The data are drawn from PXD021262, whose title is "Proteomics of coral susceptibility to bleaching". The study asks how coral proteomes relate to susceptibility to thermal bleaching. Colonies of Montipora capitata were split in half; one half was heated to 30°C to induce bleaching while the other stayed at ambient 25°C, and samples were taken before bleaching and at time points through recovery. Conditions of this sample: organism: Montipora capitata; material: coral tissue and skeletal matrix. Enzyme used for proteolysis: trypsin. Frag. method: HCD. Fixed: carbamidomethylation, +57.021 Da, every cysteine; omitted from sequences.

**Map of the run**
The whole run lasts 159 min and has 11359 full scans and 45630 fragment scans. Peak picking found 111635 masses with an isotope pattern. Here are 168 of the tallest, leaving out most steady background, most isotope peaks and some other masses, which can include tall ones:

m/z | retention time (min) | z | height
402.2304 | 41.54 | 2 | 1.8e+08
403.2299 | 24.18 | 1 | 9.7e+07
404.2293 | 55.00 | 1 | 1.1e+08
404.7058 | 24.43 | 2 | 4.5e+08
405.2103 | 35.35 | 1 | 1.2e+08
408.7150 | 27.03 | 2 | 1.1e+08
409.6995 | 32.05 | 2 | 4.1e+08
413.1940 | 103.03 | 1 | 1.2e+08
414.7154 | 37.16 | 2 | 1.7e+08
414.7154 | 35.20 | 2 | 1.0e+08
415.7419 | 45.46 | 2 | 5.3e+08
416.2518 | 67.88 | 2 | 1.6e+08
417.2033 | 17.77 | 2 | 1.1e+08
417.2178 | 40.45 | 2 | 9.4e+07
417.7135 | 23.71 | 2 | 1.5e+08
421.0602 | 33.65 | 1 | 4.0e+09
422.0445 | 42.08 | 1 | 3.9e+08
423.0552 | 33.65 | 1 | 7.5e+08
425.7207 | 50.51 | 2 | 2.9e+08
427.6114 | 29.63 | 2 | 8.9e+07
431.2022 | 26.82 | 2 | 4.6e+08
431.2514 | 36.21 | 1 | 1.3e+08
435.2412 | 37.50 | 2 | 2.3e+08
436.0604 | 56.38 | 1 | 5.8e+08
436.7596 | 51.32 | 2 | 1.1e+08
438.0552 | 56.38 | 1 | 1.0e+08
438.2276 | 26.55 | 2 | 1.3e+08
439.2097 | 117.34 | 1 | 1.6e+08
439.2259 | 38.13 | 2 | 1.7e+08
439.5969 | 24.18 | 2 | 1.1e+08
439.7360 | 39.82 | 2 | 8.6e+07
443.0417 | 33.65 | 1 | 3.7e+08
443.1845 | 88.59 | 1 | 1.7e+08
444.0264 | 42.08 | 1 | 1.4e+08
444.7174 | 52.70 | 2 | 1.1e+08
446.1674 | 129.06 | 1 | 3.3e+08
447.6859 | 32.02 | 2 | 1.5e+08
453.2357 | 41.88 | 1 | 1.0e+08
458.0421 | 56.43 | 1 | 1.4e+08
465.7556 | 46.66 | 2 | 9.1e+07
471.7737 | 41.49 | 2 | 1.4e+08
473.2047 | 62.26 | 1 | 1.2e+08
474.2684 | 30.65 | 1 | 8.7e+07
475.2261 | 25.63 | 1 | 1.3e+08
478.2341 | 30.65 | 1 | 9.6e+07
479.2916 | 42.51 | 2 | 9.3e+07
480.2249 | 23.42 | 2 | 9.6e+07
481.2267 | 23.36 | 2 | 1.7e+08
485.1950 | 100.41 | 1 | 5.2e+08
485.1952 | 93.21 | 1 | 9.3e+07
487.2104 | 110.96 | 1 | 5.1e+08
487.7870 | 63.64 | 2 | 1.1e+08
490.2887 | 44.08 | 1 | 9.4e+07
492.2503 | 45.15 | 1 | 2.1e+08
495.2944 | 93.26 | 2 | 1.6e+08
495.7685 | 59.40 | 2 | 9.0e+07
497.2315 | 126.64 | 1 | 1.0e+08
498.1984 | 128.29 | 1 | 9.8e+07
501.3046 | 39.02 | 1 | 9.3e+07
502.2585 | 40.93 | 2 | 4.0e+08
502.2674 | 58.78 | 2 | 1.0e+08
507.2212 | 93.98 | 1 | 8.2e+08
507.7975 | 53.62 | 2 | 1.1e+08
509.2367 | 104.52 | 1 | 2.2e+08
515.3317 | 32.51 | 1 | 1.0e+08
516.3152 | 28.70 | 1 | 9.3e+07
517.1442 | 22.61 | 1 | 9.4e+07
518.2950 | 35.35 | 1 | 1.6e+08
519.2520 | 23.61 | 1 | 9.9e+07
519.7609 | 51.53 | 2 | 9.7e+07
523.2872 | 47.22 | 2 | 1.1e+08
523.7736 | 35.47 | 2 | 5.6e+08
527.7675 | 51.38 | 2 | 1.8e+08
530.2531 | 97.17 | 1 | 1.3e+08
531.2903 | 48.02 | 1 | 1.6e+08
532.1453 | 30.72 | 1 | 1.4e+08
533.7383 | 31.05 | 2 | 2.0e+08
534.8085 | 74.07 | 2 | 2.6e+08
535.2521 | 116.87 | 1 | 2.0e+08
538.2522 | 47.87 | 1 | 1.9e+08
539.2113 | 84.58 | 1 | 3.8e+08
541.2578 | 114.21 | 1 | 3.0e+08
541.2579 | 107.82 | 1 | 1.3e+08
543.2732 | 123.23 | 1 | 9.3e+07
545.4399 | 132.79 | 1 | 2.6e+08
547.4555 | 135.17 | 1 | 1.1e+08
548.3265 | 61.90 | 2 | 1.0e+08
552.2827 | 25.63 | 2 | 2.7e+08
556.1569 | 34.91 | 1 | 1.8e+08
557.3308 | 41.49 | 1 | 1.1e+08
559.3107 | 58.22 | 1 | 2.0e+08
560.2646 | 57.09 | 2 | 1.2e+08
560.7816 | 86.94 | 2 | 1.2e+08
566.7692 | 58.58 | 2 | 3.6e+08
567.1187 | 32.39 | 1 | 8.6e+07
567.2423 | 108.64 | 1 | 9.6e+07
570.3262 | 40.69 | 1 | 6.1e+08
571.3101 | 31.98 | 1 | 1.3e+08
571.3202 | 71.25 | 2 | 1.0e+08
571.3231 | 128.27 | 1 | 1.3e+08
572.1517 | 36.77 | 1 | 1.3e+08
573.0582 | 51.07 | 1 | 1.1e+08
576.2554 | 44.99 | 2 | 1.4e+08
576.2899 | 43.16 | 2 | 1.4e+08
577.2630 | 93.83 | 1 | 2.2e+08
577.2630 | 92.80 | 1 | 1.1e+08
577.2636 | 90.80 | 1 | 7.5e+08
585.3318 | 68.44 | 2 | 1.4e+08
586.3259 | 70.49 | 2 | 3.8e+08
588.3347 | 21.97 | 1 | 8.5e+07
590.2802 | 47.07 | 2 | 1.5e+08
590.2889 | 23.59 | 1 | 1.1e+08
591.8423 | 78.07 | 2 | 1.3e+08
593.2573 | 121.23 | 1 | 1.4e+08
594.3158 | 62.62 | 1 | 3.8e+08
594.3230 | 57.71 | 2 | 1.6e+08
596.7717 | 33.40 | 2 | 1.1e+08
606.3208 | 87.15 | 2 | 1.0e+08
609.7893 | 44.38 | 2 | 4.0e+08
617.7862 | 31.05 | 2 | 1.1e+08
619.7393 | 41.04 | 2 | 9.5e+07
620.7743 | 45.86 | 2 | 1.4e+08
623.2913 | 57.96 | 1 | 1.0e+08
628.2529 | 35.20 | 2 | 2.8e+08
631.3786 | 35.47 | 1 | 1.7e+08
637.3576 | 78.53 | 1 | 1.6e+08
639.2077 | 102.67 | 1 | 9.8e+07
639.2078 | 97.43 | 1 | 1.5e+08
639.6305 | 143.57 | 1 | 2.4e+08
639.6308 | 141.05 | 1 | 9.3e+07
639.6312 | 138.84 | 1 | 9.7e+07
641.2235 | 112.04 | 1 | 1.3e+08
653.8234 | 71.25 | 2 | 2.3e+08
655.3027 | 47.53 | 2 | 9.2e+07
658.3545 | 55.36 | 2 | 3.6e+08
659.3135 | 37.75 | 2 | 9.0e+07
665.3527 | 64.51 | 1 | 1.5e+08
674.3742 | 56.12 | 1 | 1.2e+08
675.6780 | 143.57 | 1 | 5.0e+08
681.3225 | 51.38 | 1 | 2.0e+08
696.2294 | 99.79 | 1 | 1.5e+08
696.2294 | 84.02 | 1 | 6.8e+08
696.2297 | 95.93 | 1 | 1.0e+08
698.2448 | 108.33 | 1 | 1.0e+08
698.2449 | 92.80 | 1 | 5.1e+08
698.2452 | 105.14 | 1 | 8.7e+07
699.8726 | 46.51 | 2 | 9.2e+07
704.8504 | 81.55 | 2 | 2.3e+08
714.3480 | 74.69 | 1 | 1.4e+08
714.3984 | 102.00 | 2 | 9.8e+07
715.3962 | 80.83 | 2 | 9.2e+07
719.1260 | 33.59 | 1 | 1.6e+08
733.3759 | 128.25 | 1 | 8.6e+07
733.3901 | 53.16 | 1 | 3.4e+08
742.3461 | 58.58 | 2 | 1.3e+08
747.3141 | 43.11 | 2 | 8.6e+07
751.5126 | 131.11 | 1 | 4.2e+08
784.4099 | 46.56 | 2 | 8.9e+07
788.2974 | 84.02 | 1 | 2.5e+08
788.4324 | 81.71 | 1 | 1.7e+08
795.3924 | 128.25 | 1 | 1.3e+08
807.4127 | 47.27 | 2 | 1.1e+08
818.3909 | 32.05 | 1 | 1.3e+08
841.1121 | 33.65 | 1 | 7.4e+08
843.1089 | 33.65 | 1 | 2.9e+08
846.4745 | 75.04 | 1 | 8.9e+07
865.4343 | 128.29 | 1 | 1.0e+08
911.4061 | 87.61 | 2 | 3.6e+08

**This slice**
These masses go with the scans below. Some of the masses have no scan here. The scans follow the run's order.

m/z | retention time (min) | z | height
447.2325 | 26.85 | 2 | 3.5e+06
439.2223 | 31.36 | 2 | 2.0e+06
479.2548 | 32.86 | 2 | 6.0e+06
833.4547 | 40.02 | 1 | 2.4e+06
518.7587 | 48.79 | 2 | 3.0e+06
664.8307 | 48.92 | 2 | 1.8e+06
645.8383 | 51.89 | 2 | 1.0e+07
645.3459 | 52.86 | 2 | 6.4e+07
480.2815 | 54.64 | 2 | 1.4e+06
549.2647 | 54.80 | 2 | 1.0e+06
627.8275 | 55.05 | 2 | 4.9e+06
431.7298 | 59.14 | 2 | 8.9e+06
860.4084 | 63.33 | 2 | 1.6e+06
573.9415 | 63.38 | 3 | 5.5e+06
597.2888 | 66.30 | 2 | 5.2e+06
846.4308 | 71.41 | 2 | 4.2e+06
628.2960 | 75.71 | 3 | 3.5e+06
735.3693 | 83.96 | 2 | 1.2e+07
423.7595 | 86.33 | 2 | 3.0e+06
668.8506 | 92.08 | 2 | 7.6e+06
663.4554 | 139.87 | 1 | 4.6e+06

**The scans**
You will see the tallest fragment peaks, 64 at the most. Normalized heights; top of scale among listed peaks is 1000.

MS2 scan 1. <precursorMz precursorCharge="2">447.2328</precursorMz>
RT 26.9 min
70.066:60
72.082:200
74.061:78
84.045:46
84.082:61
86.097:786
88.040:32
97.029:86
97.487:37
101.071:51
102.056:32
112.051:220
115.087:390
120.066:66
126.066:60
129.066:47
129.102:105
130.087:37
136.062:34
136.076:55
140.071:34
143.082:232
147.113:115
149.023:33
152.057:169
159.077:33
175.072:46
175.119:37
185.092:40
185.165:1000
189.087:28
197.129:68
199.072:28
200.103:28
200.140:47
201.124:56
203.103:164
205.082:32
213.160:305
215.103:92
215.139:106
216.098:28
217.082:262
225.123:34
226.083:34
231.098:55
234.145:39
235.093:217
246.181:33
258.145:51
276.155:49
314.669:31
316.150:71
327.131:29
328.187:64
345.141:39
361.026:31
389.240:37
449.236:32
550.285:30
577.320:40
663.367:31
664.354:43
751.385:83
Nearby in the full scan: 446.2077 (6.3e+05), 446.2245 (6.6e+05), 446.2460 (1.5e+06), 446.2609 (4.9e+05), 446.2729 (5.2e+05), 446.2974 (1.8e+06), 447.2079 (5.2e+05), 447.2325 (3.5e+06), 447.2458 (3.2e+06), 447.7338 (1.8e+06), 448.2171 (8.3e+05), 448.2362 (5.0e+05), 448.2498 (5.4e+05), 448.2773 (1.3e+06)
Sequence: AASSSTLEK - 0.90
Annotated peaks:
- 74.061: immonium T
- 84.045: immonium E-H2O
- 84.082: immonium K-NH3
- 86.097: immonium L/I
- 102.056: immonium E
- 115.087: a2+
- 129.102: y1-H2O+
- 130.087: y1-NH3+
- 143.082: b2+
- 147.113: y1+
- 258.145: y2-H2O+
- 276.155: y2+
- 389.240: y3+
- 577.320: y5+
- 664.354: y6+
- 751.385: y7+

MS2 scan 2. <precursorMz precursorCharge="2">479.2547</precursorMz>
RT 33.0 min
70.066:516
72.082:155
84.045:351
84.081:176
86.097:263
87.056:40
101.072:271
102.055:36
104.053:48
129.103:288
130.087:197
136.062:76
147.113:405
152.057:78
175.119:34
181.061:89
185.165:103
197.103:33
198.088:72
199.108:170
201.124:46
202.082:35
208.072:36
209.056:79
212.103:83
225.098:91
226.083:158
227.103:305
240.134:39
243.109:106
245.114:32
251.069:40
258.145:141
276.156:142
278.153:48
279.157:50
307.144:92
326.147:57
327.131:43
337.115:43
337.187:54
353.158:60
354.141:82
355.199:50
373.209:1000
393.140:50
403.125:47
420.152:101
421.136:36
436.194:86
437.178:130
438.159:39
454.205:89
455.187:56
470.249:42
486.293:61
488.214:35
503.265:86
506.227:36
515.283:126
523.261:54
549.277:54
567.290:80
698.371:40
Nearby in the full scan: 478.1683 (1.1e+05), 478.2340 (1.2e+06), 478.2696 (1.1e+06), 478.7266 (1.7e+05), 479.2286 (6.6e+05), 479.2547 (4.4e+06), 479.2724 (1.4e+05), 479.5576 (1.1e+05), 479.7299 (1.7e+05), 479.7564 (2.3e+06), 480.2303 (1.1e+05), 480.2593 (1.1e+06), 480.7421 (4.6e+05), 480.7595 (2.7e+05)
Sequence: QNQTIPEK - 0.99
Annotated peaks:
- 70.066: immonium P
- 84.045: immonium E-H2O
- 84.081: immonium K-NH3
- 86.097: immonium L/I
- 87.056: immonium N
- 101.072: a1+
- 102.055: immonium E
- 129.103: y1-H2O+
- 130.087: y1-NH3+
- 147.113: y1+
- 199.108: int. PE-CO
- 225.098: b2-H2O+
- 226.083: b2-NH3+
- 227.103: int. PE
- 243.109: b2+
- 258.145: y2-H2O+
- 276.156: y2+
- 353.158: b3-H2O+
- 354.141: b3-NH3+
- 355.199: y3-H2O+
- 373.209: y3+
- 454.205: b4-H2O+
- 455.187: b4-NH3+
- 470.249: p-H2O++
- 486.293: y4+
- 567.290: b5-H2O+
- 698.371: y6-NH3+

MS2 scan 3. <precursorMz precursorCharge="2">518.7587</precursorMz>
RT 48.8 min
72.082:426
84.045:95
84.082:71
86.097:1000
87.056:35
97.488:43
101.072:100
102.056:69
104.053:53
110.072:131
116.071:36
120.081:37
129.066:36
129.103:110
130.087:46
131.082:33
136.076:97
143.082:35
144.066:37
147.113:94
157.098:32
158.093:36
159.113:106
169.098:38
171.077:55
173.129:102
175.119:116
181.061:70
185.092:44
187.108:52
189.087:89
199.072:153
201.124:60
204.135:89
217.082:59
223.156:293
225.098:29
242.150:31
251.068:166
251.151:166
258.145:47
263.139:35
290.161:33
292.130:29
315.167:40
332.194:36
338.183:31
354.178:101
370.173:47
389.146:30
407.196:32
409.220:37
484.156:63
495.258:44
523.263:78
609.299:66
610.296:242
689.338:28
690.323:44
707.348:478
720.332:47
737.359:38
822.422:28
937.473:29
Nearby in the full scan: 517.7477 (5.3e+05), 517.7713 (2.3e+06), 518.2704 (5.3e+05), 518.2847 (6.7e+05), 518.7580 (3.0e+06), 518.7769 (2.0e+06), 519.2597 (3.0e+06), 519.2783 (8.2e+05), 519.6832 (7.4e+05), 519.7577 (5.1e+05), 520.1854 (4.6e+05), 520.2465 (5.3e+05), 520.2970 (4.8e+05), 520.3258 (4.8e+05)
Sequence: ESLPSNAYR - 0.99
Annotated peaks:
- 84.045: immonium E-H2O
- 86.097: immonium L/I
- 87.056: immonium N
- 102.056: a1+
- 136.076: immonium Y
- 157.098: int. PS-CO
- 158.093: y1-NH3+
- 173.129: int. SL-CO
- 175.119: y1+
- 185.092: int. PS
- 189.087: a2+
- 199.072: b2-H2O+
- 201.124: int. SL
- 217.082: b2+
- 338.183: y2+
- 354.178: y6++
- 370.173: int. PSNA
- 409.220: y3+
- 523.263: y4+
- 610.296: y5+
- 689.338: y6-H2O+
- 690.323: y6-NH3+
- 707.348: y6+

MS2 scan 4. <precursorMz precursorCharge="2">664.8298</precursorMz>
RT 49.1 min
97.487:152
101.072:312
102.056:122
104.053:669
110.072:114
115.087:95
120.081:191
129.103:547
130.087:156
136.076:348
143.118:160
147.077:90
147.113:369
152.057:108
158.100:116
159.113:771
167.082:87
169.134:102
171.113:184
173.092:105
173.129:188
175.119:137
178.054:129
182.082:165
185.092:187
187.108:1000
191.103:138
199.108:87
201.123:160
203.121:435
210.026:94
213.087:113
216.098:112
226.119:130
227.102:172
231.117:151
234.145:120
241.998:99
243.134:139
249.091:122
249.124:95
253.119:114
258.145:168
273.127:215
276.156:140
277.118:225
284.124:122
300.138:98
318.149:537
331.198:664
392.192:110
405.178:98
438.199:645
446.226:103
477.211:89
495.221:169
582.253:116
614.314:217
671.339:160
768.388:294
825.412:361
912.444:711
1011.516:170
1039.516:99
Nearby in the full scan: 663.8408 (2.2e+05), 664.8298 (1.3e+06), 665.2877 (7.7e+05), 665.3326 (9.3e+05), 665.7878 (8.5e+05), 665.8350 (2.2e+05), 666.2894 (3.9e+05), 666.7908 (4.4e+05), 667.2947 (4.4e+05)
Sequence: SVMVSGPGPADPSK - 0.99
Annotated peaks:
- 104.053: immonium M
- 129.103: y1-H2O+
- 130.087: y1-NH3+
- 147.113: y1+
- 159.113: a2+
- 167.082: int. PS-H2O
- 185.092: int. PS
- 187.108: b2+
- 203.121: int. VM-CO
- 213.087: int. DP
- 226.119: int. GPA
- 231.117: int. VM
- 234.145: y2+
- 284.124: int. PAD
- 300.138: b3-H2O+
- 318.149: b3+
- 331.198: y3+
- 438.199: int. PGPAD
- 446.226: y4+
- 614.314: y6+
- 671.339: y7+
- 768.388: y8+
- 825.412: y9+
- 912.444: y10+
- 1011.516: y11+

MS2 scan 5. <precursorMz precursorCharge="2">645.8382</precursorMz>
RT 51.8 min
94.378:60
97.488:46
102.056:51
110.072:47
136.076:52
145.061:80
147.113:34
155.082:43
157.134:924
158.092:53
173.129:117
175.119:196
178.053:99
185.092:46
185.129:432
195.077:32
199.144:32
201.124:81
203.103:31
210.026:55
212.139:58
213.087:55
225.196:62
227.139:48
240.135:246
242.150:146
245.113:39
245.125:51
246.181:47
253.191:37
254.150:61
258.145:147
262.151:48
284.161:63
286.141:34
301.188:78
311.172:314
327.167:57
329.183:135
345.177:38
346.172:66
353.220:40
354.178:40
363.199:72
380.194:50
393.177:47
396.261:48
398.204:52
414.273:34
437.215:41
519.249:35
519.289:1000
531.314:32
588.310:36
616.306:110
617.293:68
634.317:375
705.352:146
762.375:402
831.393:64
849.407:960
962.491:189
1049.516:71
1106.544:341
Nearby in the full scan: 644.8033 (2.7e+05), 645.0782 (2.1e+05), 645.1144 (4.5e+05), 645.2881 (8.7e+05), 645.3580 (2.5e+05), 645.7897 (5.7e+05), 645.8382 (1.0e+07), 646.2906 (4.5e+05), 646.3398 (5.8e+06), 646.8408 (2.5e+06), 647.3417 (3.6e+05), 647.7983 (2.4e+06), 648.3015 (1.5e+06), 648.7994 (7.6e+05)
Sequence: AIGSISGAN[+0.9840]GVTSR - 0.99
Annotated peaks:
- 145.061: int. GS
- 157.134: a2+
- 158.092: y1-NH3+
- 173.129: int. SI-CO
- 175.119: y1+
- 185.129: b2+
- 201.124: int. SI
- 240.135: int. IGS-H2O
- 242.150: b3+
- 245.125: y2-NH3+
- 258.145: int. IGS
- 262.151: y2+
- 301.188: a4+
- 311.172: b4-H2O+
- 329.183: b4+
- 345.177: int. GSIS
- 346.172: y3-NH3+
- 363.199: y3+
- 519.289: y5+
- 616.306: y6-H2O+
- 617.293: y6-NH3+
- 634.317: y6+
- 705.352: y7+
- 762.375: y8+
- 831.393: y9-H2O+
- 849.407: y9+
- 962.491: y10+
- 1049.516: y11+
- 1106.544: y12+

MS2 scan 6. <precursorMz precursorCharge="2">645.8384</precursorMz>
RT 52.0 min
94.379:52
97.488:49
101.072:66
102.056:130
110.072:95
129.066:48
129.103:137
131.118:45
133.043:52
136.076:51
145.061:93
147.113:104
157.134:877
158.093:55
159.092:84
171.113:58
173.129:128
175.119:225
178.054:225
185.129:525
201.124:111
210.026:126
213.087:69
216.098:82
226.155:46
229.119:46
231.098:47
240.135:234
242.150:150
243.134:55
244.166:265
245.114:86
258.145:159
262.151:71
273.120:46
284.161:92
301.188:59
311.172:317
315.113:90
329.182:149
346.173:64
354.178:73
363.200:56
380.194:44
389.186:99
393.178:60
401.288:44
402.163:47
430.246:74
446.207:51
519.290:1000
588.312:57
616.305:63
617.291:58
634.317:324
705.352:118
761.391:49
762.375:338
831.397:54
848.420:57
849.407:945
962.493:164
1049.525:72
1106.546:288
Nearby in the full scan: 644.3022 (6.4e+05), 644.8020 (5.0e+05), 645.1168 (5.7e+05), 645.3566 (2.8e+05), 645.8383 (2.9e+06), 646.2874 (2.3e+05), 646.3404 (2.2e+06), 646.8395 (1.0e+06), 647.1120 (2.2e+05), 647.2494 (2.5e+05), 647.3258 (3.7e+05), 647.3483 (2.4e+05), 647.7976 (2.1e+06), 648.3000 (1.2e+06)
Same precursor as scan 5 and at about the same time. Recurring here: that scan's y5+, y6+, y7+, y8+, y9+, y10+, y11+ and y12+.
Sequence: AIGSISGAN[+0.9840]GVTSR - 0.99
Annotated peaks:
- 101.072: int. GA-CO
- 129.066: int. GA
- 145.061: int. GS
- 157.134: a2+
- 158.093: y1-NH3+
- 171.113: int. IG
- 173.129: int. SI-CO
- 175.119: y1+
- 185.129: b2+
- 201.124: int. SI
- 216.098: int. SGA
- 240.135: int. IGS-H2O
- 242.150: b3+
- 258.145: int. IGS
- 262.151: y2+
- 301.188: a4+
- 311.172: b4-H2O+
- 329.182: b4+
- 346.173: y3-NH3+
- 363.200: y3+
- 519.290: y5+
- 616.305: y6-H2O+
- 617.291: y6-NH3+
- 634.317: y6+
- 705.352: y7+
- 762.375: y8+
- 831.397: y9-H2O+
- 849.407: y9+
- 962.493: y10+
- 1049.525: y11+
- 1106.546: y12+

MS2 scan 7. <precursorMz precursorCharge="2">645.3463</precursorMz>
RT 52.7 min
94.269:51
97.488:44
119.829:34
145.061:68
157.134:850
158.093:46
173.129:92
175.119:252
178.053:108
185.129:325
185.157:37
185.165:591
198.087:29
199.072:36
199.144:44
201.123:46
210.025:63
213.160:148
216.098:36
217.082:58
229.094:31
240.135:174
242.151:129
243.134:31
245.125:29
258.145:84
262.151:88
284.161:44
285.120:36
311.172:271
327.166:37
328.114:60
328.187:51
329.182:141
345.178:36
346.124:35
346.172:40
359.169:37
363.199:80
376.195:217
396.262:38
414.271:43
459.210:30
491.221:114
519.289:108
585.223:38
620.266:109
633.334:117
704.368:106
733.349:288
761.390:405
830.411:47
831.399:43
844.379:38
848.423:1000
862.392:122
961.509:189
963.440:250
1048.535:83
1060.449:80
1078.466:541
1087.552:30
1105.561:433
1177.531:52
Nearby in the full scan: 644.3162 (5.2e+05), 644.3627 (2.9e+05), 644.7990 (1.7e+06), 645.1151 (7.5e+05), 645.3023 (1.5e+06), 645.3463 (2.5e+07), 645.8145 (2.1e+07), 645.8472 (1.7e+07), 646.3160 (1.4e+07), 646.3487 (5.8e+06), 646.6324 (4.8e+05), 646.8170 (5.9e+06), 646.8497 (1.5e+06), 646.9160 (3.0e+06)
Compared with scan 5, this peptide measures about 0.98 Da lighter. Shared peaks include scan 5's b2+, b3+, b4+, y1+, y2+, y3+ and y5+. Shifted by that mass: scan 5's y6+ to 633.334, y7+ to 704.368, y8+ to 761.390, y9+ to 848.423, y10+ to 961.509.
Sequence: AIGSISGANGVTSR - 0.99
Annotated peaks:
- 145.061: int. GS
- 157.134: a2+
- 158.093: y1-NH3+
- 173.129: int. SI-CO
- 175.119: y1+
- 185.129: b2+
- 198.087: int. SGA-H2O
- 201.123: int. SI
- 216.098: int. SGA
- 240.135: int. IGS-H2O
- 242.151: b3+
- 245.125: y2-NH3+
- 258.145: int. IGS
- 262.151: y2+
- 311.172: b4-H2O+
- 329.182: b4+
- 345.178: int. GSIS
- 346.172: y3-NH3+
- 363.199: y3+
- 519.289: y5+
- 633.334: y6+
- 704.368: y7+
- 761.390: y8+
- 830.411: y9-H2O+
- 831.399: y9-NH3+
- 848.423: y9+
- 961.509: y10+
- 1048.535: y11+
- 1087.552: y12-H2O+
- 1105.561: y12+

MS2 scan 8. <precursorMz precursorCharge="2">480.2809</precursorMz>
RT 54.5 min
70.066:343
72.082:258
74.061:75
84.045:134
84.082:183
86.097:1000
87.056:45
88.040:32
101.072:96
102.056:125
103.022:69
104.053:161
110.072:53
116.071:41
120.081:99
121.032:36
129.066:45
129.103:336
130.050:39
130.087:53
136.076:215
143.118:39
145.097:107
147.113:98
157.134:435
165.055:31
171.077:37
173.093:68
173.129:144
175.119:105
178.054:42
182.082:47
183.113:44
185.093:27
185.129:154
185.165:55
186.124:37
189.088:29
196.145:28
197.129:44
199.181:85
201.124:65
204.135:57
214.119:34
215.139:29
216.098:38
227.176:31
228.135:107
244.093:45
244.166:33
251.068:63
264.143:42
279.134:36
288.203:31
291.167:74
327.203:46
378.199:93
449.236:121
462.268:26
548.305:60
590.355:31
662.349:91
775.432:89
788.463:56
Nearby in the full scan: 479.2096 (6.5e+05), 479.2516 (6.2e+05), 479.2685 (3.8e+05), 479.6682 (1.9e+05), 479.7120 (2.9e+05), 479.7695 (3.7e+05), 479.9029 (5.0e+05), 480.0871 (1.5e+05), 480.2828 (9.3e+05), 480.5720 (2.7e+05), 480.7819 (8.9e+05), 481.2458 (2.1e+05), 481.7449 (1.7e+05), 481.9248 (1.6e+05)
Sequence: AILNVASSGK - 0.99
Annotated peaks:
- 72.082: immonium V
- 84.082: immonium K-NH3
- 86.097: immonium L/I
- 87.056: immonium N
- 129.103: y1-H2O+
- 130.087: y1-NH3+
- 147.113: y1+
- 157.134: a2+
- 185.129: b2+
- 186.124: y2-H2O+
- 199.181: int. IL-CO
- 204.135: y2+
- 214.119: int. NV
- 227.176: int. IL
- 228.135: int. LN
- 291.167: y3+
- 327.203: int. LNV
- 378.199: y4+
- 449.236: y5+
- 548.305: y6+
- 662.349: y7+
- 775.432: y8+

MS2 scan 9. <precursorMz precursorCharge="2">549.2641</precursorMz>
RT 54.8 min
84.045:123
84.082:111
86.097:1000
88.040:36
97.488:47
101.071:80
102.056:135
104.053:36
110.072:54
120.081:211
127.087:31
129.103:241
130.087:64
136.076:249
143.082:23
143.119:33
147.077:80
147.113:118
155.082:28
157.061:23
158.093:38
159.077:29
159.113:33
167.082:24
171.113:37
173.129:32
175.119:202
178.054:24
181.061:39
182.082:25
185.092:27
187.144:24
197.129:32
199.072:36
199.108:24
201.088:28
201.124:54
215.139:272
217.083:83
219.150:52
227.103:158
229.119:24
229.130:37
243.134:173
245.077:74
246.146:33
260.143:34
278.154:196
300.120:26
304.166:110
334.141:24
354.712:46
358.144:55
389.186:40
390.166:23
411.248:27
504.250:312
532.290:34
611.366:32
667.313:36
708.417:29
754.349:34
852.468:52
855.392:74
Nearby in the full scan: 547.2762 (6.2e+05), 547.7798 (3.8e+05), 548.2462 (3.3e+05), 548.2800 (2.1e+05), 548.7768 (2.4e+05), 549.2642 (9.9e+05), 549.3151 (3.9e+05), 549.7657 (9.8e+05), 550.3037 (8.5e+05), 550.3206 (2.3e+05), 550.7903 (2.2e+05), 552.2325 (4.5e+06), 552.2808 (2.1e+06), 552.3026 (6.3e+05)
Sequence: IETSYPEMK - 0.99
Annotated peaks:
- 84.045: immonium E-H2O
- 84.082: immonium K-NH3
- 86.097: immonium L/I
- 102.056: immonium E
- 104.053: immonium M
- 129.103: y1-H2O+
- 130.087: y1-NH3+
- 136.076: immonium Y
- 147.113: y1+
- 199.108: int. PE-CO
- 215.139: a2+
- 227.103: int. PE
- 243.134: b2+
- 260.143: y2-H2O+
- 278.154: y2+
- 358.144: int. PEM
- 389.186: y3-H2O+
- 390.166: y3-NH3+
- 504.250: y4+
- 667.313: y5+
- 754.349: y6+
- 855.392: y7+

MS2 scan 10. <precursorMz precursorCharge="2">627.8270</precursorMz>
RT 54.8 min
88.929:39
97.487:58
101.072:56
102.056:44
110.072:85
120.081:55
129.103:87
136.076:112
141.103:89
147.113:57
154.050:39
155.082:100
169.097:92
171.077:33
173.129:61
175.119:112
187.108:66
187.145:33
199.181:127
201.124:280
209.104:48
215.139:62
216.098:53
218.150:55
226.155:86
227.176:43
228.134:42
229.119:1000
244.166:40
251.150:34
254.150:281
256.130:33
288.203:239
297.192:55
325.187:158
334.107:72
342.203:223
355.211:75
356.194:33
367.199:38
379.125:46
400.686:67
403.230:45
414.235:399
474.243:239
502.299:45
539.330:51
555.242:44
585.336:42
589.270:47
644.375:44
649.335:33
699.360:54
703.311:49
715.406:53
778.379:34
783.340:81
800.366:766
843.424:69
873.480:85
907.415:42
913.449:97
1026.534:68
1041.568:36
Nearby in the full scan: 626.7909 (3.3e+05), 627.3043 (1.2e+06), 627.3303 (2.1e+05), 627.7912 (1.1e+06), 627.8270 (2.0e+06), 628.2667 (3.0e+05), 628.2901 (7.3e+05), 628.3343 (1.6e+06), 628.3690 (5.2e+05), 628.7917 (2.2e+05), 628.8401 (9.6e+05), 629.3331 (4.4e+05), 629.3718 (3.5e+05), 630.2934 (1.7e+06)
Sequence: VEIIPNDQGNR - 0.98
Annotated peaks:
- 101.072: immonium Q
- 102.056: immonium E
- 175.119: y1+
- 199.181: int. II-CO
- 201.124: a2+
- 227.176: int. II
- 229.119: b2+
- 325.187: int. IPN
- 342.203: b3+
- 400.686: y7++
- 474.243: y4+
- 589.270: y5+
- 703.311: y6+
- 783.340: y7-NH3+
- 800.366: y7+
- 913.449: y8+
- 1026.534: y9+

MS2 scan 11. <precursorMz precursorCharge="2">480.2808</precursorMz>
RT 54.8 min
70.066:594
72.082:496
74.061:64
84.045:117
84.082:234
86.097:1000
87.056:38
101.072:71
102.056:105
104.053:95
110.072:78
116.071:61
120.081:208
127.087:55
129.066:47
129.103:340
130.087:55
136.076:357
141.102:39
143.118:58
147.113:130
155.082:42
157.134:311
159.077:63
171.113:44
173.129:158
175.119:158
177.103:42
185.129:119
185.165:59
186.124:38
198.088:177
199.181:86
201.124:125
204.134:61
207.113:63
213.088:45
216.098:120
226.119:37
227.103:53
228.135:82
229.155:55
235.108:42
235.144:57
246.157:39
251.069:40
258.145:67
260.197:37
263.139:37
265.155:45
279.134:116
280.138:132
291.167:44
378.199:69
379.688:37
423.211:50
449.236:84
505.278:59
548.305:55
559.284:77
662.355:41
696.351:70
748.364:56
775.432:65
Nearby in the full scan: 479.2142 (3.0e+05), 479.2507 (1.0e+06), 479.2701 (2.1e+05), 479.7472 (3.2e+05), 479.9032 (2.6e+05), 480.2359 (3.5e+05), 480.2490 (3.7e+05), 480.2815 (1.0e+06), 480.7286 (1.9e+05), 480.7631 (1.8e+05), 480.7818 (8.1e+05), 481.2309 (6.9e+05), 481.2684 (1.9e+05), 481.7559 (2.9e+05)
The same precursor as scan 8 and at about the same time. Shared peaks include that scan's y1+, y2+, y3+, y4+, y5+, y6+, y7+ and y8+.
Sequence: AILNVASSGK - 0.99
Annotated peaks:
- 72.082: immonium V
- 84.082: immonium K-NH3
- 86.097: immonium L/I
- 87.056: immonium N
- 129.103: y1-H2O+
- 130.087: y1-NH3+
- 147.113: y1+
- 157.134: a2+
- 185.129: b2+
- 186.124: y2-H2O+
- 204.134: y2+
- 258.145: int. VAS
- 291.167: y3+
- 378.199: y4+
- 449.236: y5+
- 548.305: y6+
- 662.355: y7+
- 775.432: y8+

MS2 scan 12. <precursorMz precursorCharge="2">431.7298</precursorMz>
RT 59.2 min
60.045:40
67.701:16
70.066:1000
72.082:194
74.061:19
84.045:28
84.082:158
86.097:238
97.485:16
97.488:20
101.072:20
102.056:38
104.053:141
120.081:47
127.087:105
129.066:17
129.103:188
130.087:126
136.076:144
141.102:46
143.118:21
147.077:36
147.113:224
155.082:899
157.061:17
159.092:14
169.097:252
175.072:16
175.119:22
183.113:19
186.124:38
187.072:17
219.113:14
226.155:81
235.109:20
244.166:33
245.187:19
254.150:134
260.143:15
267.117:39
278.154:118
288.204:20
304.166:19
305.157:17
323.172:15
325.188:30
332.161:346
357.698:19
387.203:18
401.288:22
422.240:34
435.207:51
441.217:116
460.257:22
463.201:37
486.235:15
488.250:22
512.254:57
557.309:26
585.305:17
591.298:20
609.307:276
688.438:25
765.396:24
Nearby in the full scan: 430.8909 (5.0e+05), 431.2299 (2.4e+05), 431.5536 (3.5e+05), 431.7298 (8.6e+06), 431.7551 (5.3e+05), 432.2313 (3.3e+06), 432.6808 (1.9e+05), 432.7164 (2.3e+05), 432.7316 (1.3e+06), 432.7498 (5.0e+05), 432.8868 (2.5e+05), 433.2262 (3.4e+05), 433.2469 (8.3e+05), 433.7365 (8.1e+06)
Sequence: PGVPAYMK - 0.99
Annotated peaks:
- 70.066: immonium P
- 72.082: immonium V
- 84.082: immonium K-NH3
- 104.053: immonium M
- 127.087: a2+
- 129.103: y1-H2O+
- 130.087: y1-NH3+
- 136.076: immonium Y
- 141.102: int. PA-CO
- 147.113: y1+
- 155.082: b2+
- 169.097: int. PA
- 226.155: a3+
- 235.109: int. AY
- 254.150: b3+
- 260.143: y2-H2O+
- 278.154: y2+
- 305.157: y5++
- 325.188: int. GVPA
- 332.161: int. PAY
- 422.240: b5+
- 441.217: y3+
- 463.201: int. PAYM
- 512.254: y4+
- 557.309: a6+
- 585.305: b6+
- 609.307: y5+
- 765.396: y7+

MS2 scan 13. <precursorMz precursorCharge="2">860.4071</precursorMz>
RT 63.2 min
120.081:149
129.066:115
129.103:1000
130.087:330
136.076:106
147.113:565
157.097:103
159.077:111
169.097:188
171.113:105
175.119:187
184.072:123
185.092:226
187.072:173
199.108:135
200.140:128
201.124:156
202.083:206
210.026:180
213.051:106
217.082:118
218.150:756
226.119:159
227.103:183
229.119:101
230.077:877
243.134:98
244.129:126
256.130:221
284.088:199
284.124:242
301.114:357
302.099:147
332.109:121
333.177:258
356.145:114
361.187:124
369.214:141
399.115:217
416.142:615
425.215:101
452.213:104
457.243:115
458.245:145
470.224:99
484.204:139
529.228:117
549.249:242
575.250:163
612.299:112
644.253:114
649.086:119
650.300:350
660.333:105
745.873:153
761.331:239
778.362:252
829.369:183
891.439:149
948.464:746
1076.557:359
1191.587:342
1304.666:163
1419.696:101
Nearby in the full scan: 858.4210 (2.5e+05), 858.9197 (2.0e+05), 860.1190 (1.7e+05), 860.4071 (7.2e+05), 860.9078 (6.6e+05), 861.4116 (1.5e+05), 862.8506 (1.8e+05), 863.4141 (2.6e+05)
Sequence: NDADLDKGIQTSEDAK - 0.99
Annotated peaks:
- 129.103: y1-H2O+
- 130.087: y1-NH3+
- 147.113: y1+
- 159.077: int. DA-CO
- 171.113: int. GI
- 187.072: int. DA
- 200.140: y2-H2O+
- 201.124: y2-NH3+
- 202.083: a2+
- 213.051: b2-NH3+
- 217.082: int. SE
- 218.150: y2+
- 229.119: int. DL
- 230.077: b2+
- 244.129: int. DK
- 284.088: b3-NH3+
- 301.114: b3+
- 302.099: int. DAD
- 332.109: int. SED
- 333.177: y3+
- 399.115: b4-NH3+
- 416.142: b4+
- 529.228: b5+
- 549.249: y5+
- 644.253: b6+
- 650.300: y6+
- 745.873: y14++
- 761.331: y7-NH3+
- 778.362: y7+
- 829.369: b8+
- 891.439: y8+
- 948.464: y9+
- 1076.557: y10+
- 1191.587: y11+
- 1304.666: y12+
- 1419.696: y13+

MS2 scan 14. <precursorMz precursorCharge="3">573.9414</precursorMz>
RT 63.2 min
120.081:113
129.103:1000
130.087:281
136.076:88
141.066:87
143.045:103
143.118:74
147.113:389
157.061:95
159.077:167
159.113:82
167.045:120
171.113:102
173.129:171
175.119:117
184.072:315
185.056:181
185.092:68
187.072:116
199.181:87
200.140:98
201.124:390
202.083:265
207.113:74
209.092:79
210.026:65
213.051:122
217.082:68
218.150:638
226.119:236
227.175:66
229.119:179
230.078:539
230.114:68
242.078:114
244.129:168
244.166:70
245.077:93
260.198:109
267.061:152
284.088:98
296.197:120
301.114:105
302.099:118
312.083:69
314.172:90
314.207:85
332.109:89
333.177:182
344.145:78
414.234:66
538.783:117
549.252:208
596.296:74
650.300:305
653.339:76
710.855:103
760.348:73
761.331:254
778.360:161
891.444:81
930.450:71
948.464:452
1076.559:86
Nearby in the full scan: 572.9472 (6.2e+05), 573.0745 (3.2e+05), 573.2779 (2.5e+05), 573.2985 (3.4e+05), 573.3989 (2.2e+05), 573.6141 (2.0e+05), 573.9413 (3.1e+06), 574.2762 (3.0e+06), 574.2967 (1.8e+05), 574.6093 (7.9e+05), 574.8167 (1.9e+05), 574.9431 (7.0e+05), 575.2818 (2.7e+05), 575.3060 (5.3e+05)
The same neutral mass as scan 13, in a different charge state and at about the same time. Shared peaks include scan 13's y2+, y3+, y5+, y6+, y7+, y8+, y9+ and y10+.
Sequence: NDADLDKGIQTSEDAK - 0.99
Annotated peaks:
- 129.103: y1-H2O+
- 130.087: y1-NH3+
- 143.118: int. GI-CO
- 147.113: y1+
- 159.077: int. DA-CO
- 171.113: int. GI
- 187.072: int. DA
- 200.140: y2-H2O+
- 201.124: y2-NH3+
- 202.083: a2+
- 213.051: b2-NH3+
- 217.082: int. SE
- 218.150: y2+
- 229.119: int. DL
- 230.078: b2+
- 230.114: int. QT
- 244.129: int. DK
- 245.077: int. ED
- 284.088: b3-NH3+
- 301.114: b3+
- 302.099: int. DAD
- 332.109: int. SED
- 333.177: y3+
- 344.145: int. DLD
- 414.234: int. LDKG
- 538.783: y10++
- 549.252: y5+
- 596.296: y11++
- 650.300: y6+
- 760.348: y7-H2O+
- 761.331: y7-NH3+
- 778.360: y7+
- 891.444: y8+
- 930.450: y9-H2O+
- 948.464: y9+
- 1076.559: y10+

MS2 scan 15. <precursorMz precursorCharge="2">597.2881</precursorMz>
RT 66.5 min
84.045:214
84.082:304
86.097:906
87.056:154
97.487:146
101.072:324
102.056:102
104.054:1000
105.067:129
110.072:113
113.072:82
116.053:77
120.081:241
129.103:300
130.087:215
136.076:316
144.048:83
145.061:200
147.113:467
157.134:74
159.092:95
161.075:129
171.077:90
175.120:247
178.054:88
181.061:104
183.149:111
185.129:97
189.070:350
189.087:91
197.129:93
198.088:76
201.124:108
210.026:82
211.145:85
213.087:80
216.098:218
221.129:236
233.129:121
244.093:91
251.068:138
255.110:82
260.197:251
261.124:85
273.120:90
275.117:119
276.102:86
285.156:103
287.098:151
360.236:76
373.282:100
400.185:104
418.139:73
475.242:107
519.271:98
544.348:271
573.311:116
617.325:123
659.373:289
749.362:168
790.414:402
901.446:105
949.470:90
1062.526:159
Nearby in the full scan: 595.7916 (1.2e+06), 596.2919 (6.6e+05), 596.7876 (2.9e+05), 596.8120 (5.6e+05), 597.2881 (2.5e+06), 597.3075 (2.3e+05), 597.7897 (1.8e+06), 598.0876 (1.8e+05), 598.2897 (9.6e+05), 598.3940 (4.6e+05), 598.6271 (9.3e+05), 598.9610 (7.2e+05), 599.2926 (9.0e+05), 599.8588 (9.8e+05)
Sequence: MGSQMDGNLLK - 0.99
Annotated peaks:
- 84.045: immonium Q-NH3
- 84.082: immonium K-NH3
- 86.097: immonium L/I
- 87.056: immonium N
- 101.072: immonium Q
- 104.054: immonium M
- 129.103: y1-H2O+
- 130.087: y1-NH3+
- 145.061: int. GS
- 147.113: y1+
- 161.075: a2+
- 189.070: b2+
- 198.088: int. SQ-H2O
- 216.098: int. SQ
- 255.110: int. GSQ-H2O
- 260.197: y2+
- 273.120: int. GSQ
- 276.102: b3+
- 285.156: int. GNL
- 287.098: int. DGN
- 373.282: y3+
- 400.185: int. DGNL
- 418.139: int. MDGN
- 544.348: y5+
- 659.373: y6+
- 790.414: y7+
- 901.446: y8-NH3+
- 1062.526: y10+

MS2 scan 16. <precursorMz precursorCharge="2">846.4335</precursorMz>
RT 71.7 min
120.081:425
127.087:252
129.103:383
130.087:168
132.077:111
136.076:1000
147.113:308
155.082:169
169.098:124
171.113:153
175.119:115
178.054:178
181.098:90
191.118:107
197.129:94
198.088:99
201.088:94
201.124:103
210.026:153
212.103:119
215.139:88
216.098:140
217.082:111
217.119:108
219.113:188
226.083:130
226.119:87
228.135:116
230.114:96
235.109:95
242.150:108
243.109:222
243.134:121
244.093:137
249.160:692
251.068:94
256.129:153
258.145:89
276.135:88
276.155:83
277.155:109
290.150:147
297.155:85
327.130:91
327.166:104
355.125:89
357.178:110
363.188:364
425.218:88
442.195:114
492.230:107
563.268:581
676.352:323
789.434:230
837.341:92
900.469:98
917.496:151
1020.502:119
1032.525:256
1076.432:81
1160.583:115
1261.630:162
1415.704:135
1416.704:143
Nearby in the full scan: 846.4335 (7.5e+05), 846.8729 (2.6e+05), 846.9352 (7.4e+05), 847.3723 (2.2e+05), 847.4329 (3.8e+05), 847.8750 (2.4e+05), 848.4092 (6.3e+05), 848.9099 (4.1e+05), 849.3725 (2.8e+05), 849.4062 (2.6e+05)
Sequence: YLGPTQDQLIAESEK - 0.99
Annotated peaks:
- 127.087: int. GP-CO
- 129.103: y1-H2O+
- 130.087: y1-NH3+
- 136.076: immonium Y
- 147.113: y1+
- 155.082: int. GP
- 171.113: int. LG
- 201.088: int. AE
- 212.103: int. TQ-H2O
- 216.098: int. QD-CO
- 217.082: int. ES
- 230.114: int. TQ
- 242.150: int. QL
- 244.093: int. QD
- 249.160: a2+
- 256.129: int. GPT
- 258.145: y2-H2O+
- 276.155: y2+
- 277.155: b2+
- 327.166: int. PTQ
- 357.178: int. DQL
- 363.188: y3+
- 442.195: int. PTQD
- 492.230: y4+
- 563.268: y5+
- 676.352: y6+
- 789.434: y7+
- 900.469: y8-NH3+
- 917.496: y8+
- 1032.525: y9+
- 1160.583: y10+
- 1261.630: y11+
- 1415.704: y13+
- 1416.704: b13+

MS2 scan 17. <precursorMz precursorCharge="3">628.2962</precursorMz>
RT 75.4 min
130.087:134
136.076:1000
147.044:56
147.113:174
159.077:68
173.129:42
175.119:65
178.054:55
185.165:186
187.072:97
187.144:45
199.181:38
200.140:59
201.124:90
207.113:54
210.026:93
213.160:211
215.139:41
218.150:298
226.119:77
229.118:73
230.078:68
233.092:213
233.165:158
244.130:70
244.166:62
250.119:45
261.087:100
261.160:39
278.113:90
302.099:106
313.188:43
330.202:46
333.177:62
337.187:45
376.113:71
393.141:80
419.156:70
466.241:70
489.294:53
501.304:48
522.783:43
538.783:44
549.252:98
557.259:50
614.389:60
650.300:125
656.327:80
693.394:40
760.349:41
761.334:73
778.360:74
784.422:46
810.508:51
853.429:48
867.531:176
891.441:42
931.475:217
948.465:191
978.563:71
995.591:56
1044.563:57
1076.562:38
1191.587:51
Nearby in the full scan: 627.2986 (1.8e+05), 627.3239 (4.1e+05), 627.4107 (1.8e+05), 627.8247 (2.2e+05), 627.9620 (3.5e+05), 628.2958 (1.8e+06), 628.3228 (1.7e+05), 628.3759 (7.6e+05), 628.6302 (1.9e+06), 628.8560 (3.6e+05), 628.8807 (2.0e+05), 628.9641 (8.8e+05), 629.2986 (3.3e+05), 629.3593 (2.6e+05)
Against scan 14, the neutral mass is about 163.06 Da heavier. The peaks in common include scan 14's y3+, y5+, y6+, y7+, y8+, y9+, y10+ and y10++. Moved by the same mass: scan 14's b2+ to 393.141 (b3+ here).
Sequence: YNDADLDKGIQTSEDAK - 0.99
Annotated peaks:
- 130.087: y1-NH3+
- 136.076: immonium Y
- 147.113: y1+
- 159.077: int. DA-CO
- 187.072: int. DA
- 200.140: y2-H2O+
- 201.124: y2-NH3+
- 218.150: y2+
- 229.118: int. DL
- 230.078: int. ND
- 244.130: int. DK
- 250.119: a2+
- 261.087: b2-NH3+
- 278.113: b2+
- 302.099: int. DAD
- 333.177: y3+
- 376.113: b3-NH3+
- 393.141: b3+
- 538.783: y10++
- 549.252: y5+
- 650.300: y6+
- 760.349: y7-H2O+
- 761.334: y7-NH3+
- 778.360: y7+
- 891.441: y8+
- 948.465: y9+
- 1076.562: y10+
- 1191.587: y11+

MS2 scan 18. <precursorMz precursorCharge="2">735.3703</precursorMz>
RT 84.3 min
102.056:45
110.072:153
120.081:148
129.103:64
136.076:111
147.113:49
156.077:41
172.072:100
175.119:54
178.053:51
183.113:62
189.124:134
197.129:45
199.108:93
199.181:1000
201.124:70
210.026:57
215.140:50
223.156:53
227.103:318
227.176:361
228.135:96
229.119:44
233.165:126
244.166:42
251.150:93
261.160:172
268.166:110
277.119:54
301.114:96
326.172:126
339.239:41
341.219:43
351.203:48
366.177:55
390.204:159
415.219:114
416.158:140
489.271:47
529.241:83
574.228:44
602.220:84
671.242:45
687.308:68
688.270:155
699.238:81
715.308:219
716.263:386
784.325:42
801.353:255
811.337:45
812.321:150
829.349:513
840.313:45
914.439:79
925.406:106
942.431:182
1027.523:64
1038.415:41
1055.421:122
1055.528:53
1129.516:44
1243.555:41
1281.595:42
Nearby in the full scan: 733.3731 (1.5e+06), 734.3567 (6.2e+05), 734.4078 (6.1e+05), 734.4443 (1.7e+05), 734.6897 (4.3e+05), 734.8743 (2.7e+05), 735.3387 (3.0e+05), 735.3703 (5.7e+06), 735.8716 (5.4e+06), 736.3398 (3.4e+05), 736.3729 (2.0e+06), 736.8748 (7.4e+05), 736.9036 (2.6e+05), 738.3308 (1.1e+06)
Sequence: ILNGEYDHLPEVA - 0.70 / another sequence or form - 0.30
Annotated peaks:
- 102.056: immonium E
- 110.072: immonium H
- 136.076: immonium Y
- 189.124: y2+
- 199.181: a2+
- 227.176: b2+
- 301.114: int. NGE
- 326.172: int. PEV
- 341.219: b3+
- 366.177: int. DHL
- 415.219: y4+
- 416.158: int. YDH
- 529.241: int. YDHL
- 914.439: a8+
- 925.406: b8-NH3+
- 942.431: b8+
- 1027.523: a9+
- 1055.528: b9+
- 1129.516: y10+
- 1243.555: y11+

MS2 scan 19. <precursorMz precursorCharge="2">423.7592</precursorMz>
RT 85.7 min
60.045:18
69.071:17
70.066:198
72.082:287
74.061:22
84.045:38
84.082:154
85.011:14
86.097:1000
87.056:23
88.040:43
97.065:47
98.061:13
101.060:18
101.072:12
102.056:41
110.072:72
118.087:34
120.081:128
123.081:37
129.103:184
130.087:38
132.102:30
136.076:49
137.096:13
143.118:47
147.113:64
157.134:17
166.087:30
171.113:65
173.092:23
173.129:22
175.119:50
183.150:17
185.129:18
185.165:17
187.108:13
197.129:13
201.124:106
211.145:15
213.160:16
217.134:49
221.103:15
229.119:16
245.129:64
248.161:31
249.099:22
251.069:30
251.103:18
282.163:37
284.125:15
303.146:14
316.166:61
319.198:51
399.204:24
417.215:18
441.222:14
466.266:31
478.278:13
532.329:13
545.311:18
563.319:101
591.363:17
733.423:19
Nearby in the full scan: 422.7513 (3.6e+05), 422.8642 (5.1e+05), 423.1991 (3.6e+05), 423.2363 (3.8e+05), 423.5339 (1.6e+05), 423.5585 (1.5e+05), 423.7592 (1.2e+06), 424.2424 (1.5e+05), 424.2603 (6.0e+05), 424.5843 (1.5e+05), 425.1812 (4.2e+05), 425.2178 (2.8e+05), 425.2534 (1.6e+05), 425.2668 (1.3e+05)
Sequence: LGLPFATK - 0.99
Annotated peaks:
- 70.066: immonium P
- 74.061: immonium T
- 84.082: immonium K-NH3
- 86.097: immonium L/I
- 120.081: immonium F
- 129.103: y1-H2O+
- 130.087: y1-NH3+
- 143.118: a2+
- 147.113: y1+
- 171.113: b2+
- 173.092: int. AT
- 183.150: int. LP-CO
- 211.145: int. LP
- 217.134: int. PF-CO
- 245.129: int. PF
- 248.161: y2+
- 282.163: y5++
- 316.166: int. PFA
- 319.198: y3+
- 417.215: int. PFAT
- 466.266: y4+
- 545.311: y5-H2O+
- 563.319: y5+
- 733.423: y7+

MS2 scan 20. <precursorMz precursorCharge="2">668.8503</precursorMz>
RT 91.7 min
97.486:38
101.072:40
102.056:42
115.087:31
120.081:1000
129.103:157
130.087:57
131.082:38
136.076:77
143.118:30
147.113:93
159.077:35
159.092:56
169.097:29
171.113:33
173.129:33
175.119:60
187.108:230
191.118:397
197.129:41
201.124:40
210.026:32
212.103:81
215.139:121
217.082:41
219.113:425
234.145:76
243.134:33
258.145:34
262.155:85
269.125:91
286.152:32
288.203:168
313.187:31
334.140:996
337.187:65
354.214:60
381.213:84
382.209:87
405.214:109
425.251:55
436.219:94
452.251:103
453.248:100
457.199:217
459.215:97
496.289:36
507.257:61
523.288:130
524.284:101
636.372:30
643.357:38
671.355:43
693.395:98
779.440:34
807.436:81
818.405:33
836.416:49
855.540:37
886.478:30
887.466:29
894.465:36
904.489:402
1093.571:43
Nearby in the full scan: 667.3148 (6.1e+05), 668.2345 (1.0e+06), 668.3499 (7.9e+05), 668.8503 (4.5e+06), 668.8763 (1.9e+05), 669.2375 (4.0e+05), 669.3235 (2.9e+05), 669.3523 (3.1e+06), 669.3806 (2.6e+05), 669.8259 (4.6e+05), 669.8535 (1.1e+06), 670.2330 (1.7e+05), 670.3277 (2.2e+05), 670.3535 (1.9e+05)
Sequence: FADVPNGLAAFSK - 0.99
Annotated peaks:
- 120.081: immonium F
- 129.103: y1-H2O+
- 130.087: y1-NH3+
- 143.118: int. GL-CO
- 147.113: y1+
- 171.113: int. GL
- 191.118: a2+
- 197.129: int. VP
- 212.103: int. PN
- 219.113: b2+
- 234.145: y2+
- 269.125: int. PNG
- 313.187: int. GLAA
- 334.140: b3+
- 381.213: y3+
- 382.209: int. PNGL
- 452.251: y4+
- 453.248: int. PNGLA
- 523.288: y5+
- 524.284: int. PNGLAA
- 636.372: y6+
- 693.395: y7+
- 807.436: y8+
- 886.478: y9-H2O+
- 887.466: y9-NH3+
- 904.489: y9+

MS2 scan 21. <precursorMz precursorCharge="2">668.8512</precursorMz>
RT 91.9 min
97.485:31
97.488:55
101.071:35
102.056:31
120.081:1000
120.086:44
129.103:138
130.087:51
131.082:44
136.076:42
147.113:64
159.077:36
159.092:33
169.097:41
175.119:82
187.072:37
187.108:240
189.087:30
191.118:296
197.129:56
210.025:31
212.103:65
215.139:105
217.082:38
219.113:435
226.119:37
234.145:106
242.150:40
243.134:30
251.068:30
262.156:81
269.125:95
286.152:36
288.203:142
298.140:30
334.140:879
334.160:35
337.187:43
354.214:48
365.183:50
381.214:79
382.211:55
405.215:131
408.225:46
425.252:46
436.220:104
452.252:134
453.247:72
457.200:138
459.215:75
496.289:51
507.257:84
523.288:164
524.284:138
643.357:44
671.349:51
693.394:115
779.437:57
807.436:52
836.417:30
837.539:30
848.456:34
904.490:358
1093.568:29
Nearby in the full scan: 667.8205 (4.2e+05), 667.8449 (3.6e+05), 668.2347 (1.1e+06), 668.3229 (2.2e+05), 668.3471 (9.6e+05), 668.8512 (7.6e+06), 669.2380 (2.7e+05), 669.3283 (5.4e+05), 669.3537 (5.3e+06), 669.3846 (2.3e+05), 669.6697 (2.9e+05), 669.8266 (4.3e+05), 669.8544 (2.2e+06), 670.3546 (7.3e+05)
The same precursor as scan 20 and at about the same time. Recurring here: scan 20's y1+, y2+, y3+, y4+, y5+, y7+, y8+ and y9+.
Sequence: FADVPNGLAAFSK - 0.99
Annotated peaks:
- 120.081: immonium F
- 129.103: y1-H2O+
- 130.087: y1-NH3+
- 147.113: y1+
- 159.077: int. AD-CO
- 187.072: int. AD
- 191.118: a2+
- 197.129: int. VP
- 212.103: int. PN
- 219.113: b2+
- 234.145: y2+
- 242.150: int. GLA
- 269.125: int. PNG
- 334.140: b3+
- 381.214: y3+
- 382.211: int. PNGL
- 452.252: y4+
- 453.247: int. PNGLA
- 523.288: y5+
- 524.284: int. PNGLAA
- 693.394: y7+
- 807.436: y8+
- 904.490: y9+

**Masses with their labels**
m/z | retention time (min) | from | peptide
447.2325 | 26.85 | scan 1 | AASSSTLEK
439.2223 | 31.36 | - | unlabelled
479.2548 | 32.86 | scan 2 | QNQTIPEK
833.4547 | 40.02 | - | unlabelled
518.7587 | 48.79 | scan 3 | ESLPSNAYR
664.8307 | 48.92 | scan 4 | SVMVSGPGPADPSK
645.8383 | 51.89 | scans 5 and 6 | AIGSISGAN[+0.9840]GVTSR
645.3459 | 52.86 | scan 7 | AIGSISGANGVTSR
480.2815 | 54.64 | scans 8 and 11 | AILNVASSGK
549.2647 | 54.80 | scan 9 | IETSYPEMK
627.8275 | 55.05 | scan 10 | VEIIPNDQGNR
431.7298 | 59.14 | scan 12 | PGVPAYMK
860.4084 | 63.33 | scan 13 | NDADLDKGIQTSEDAK
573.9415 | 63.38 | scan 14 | NDADLDKGIQTSEDAK
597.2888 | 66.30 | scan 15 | MGSQMDGNLLK
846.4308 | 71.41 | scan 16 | YLGPTQDQLIAESEK
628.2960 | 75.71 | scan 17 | YNDADLDKGIQTSEDAK
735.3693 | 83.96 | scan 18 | ILNGEYDHLPEVA (uncertain)
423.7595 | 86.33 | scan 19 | LGLPFATK
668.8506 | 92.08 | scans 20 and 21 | FADVPNGLAAFSK
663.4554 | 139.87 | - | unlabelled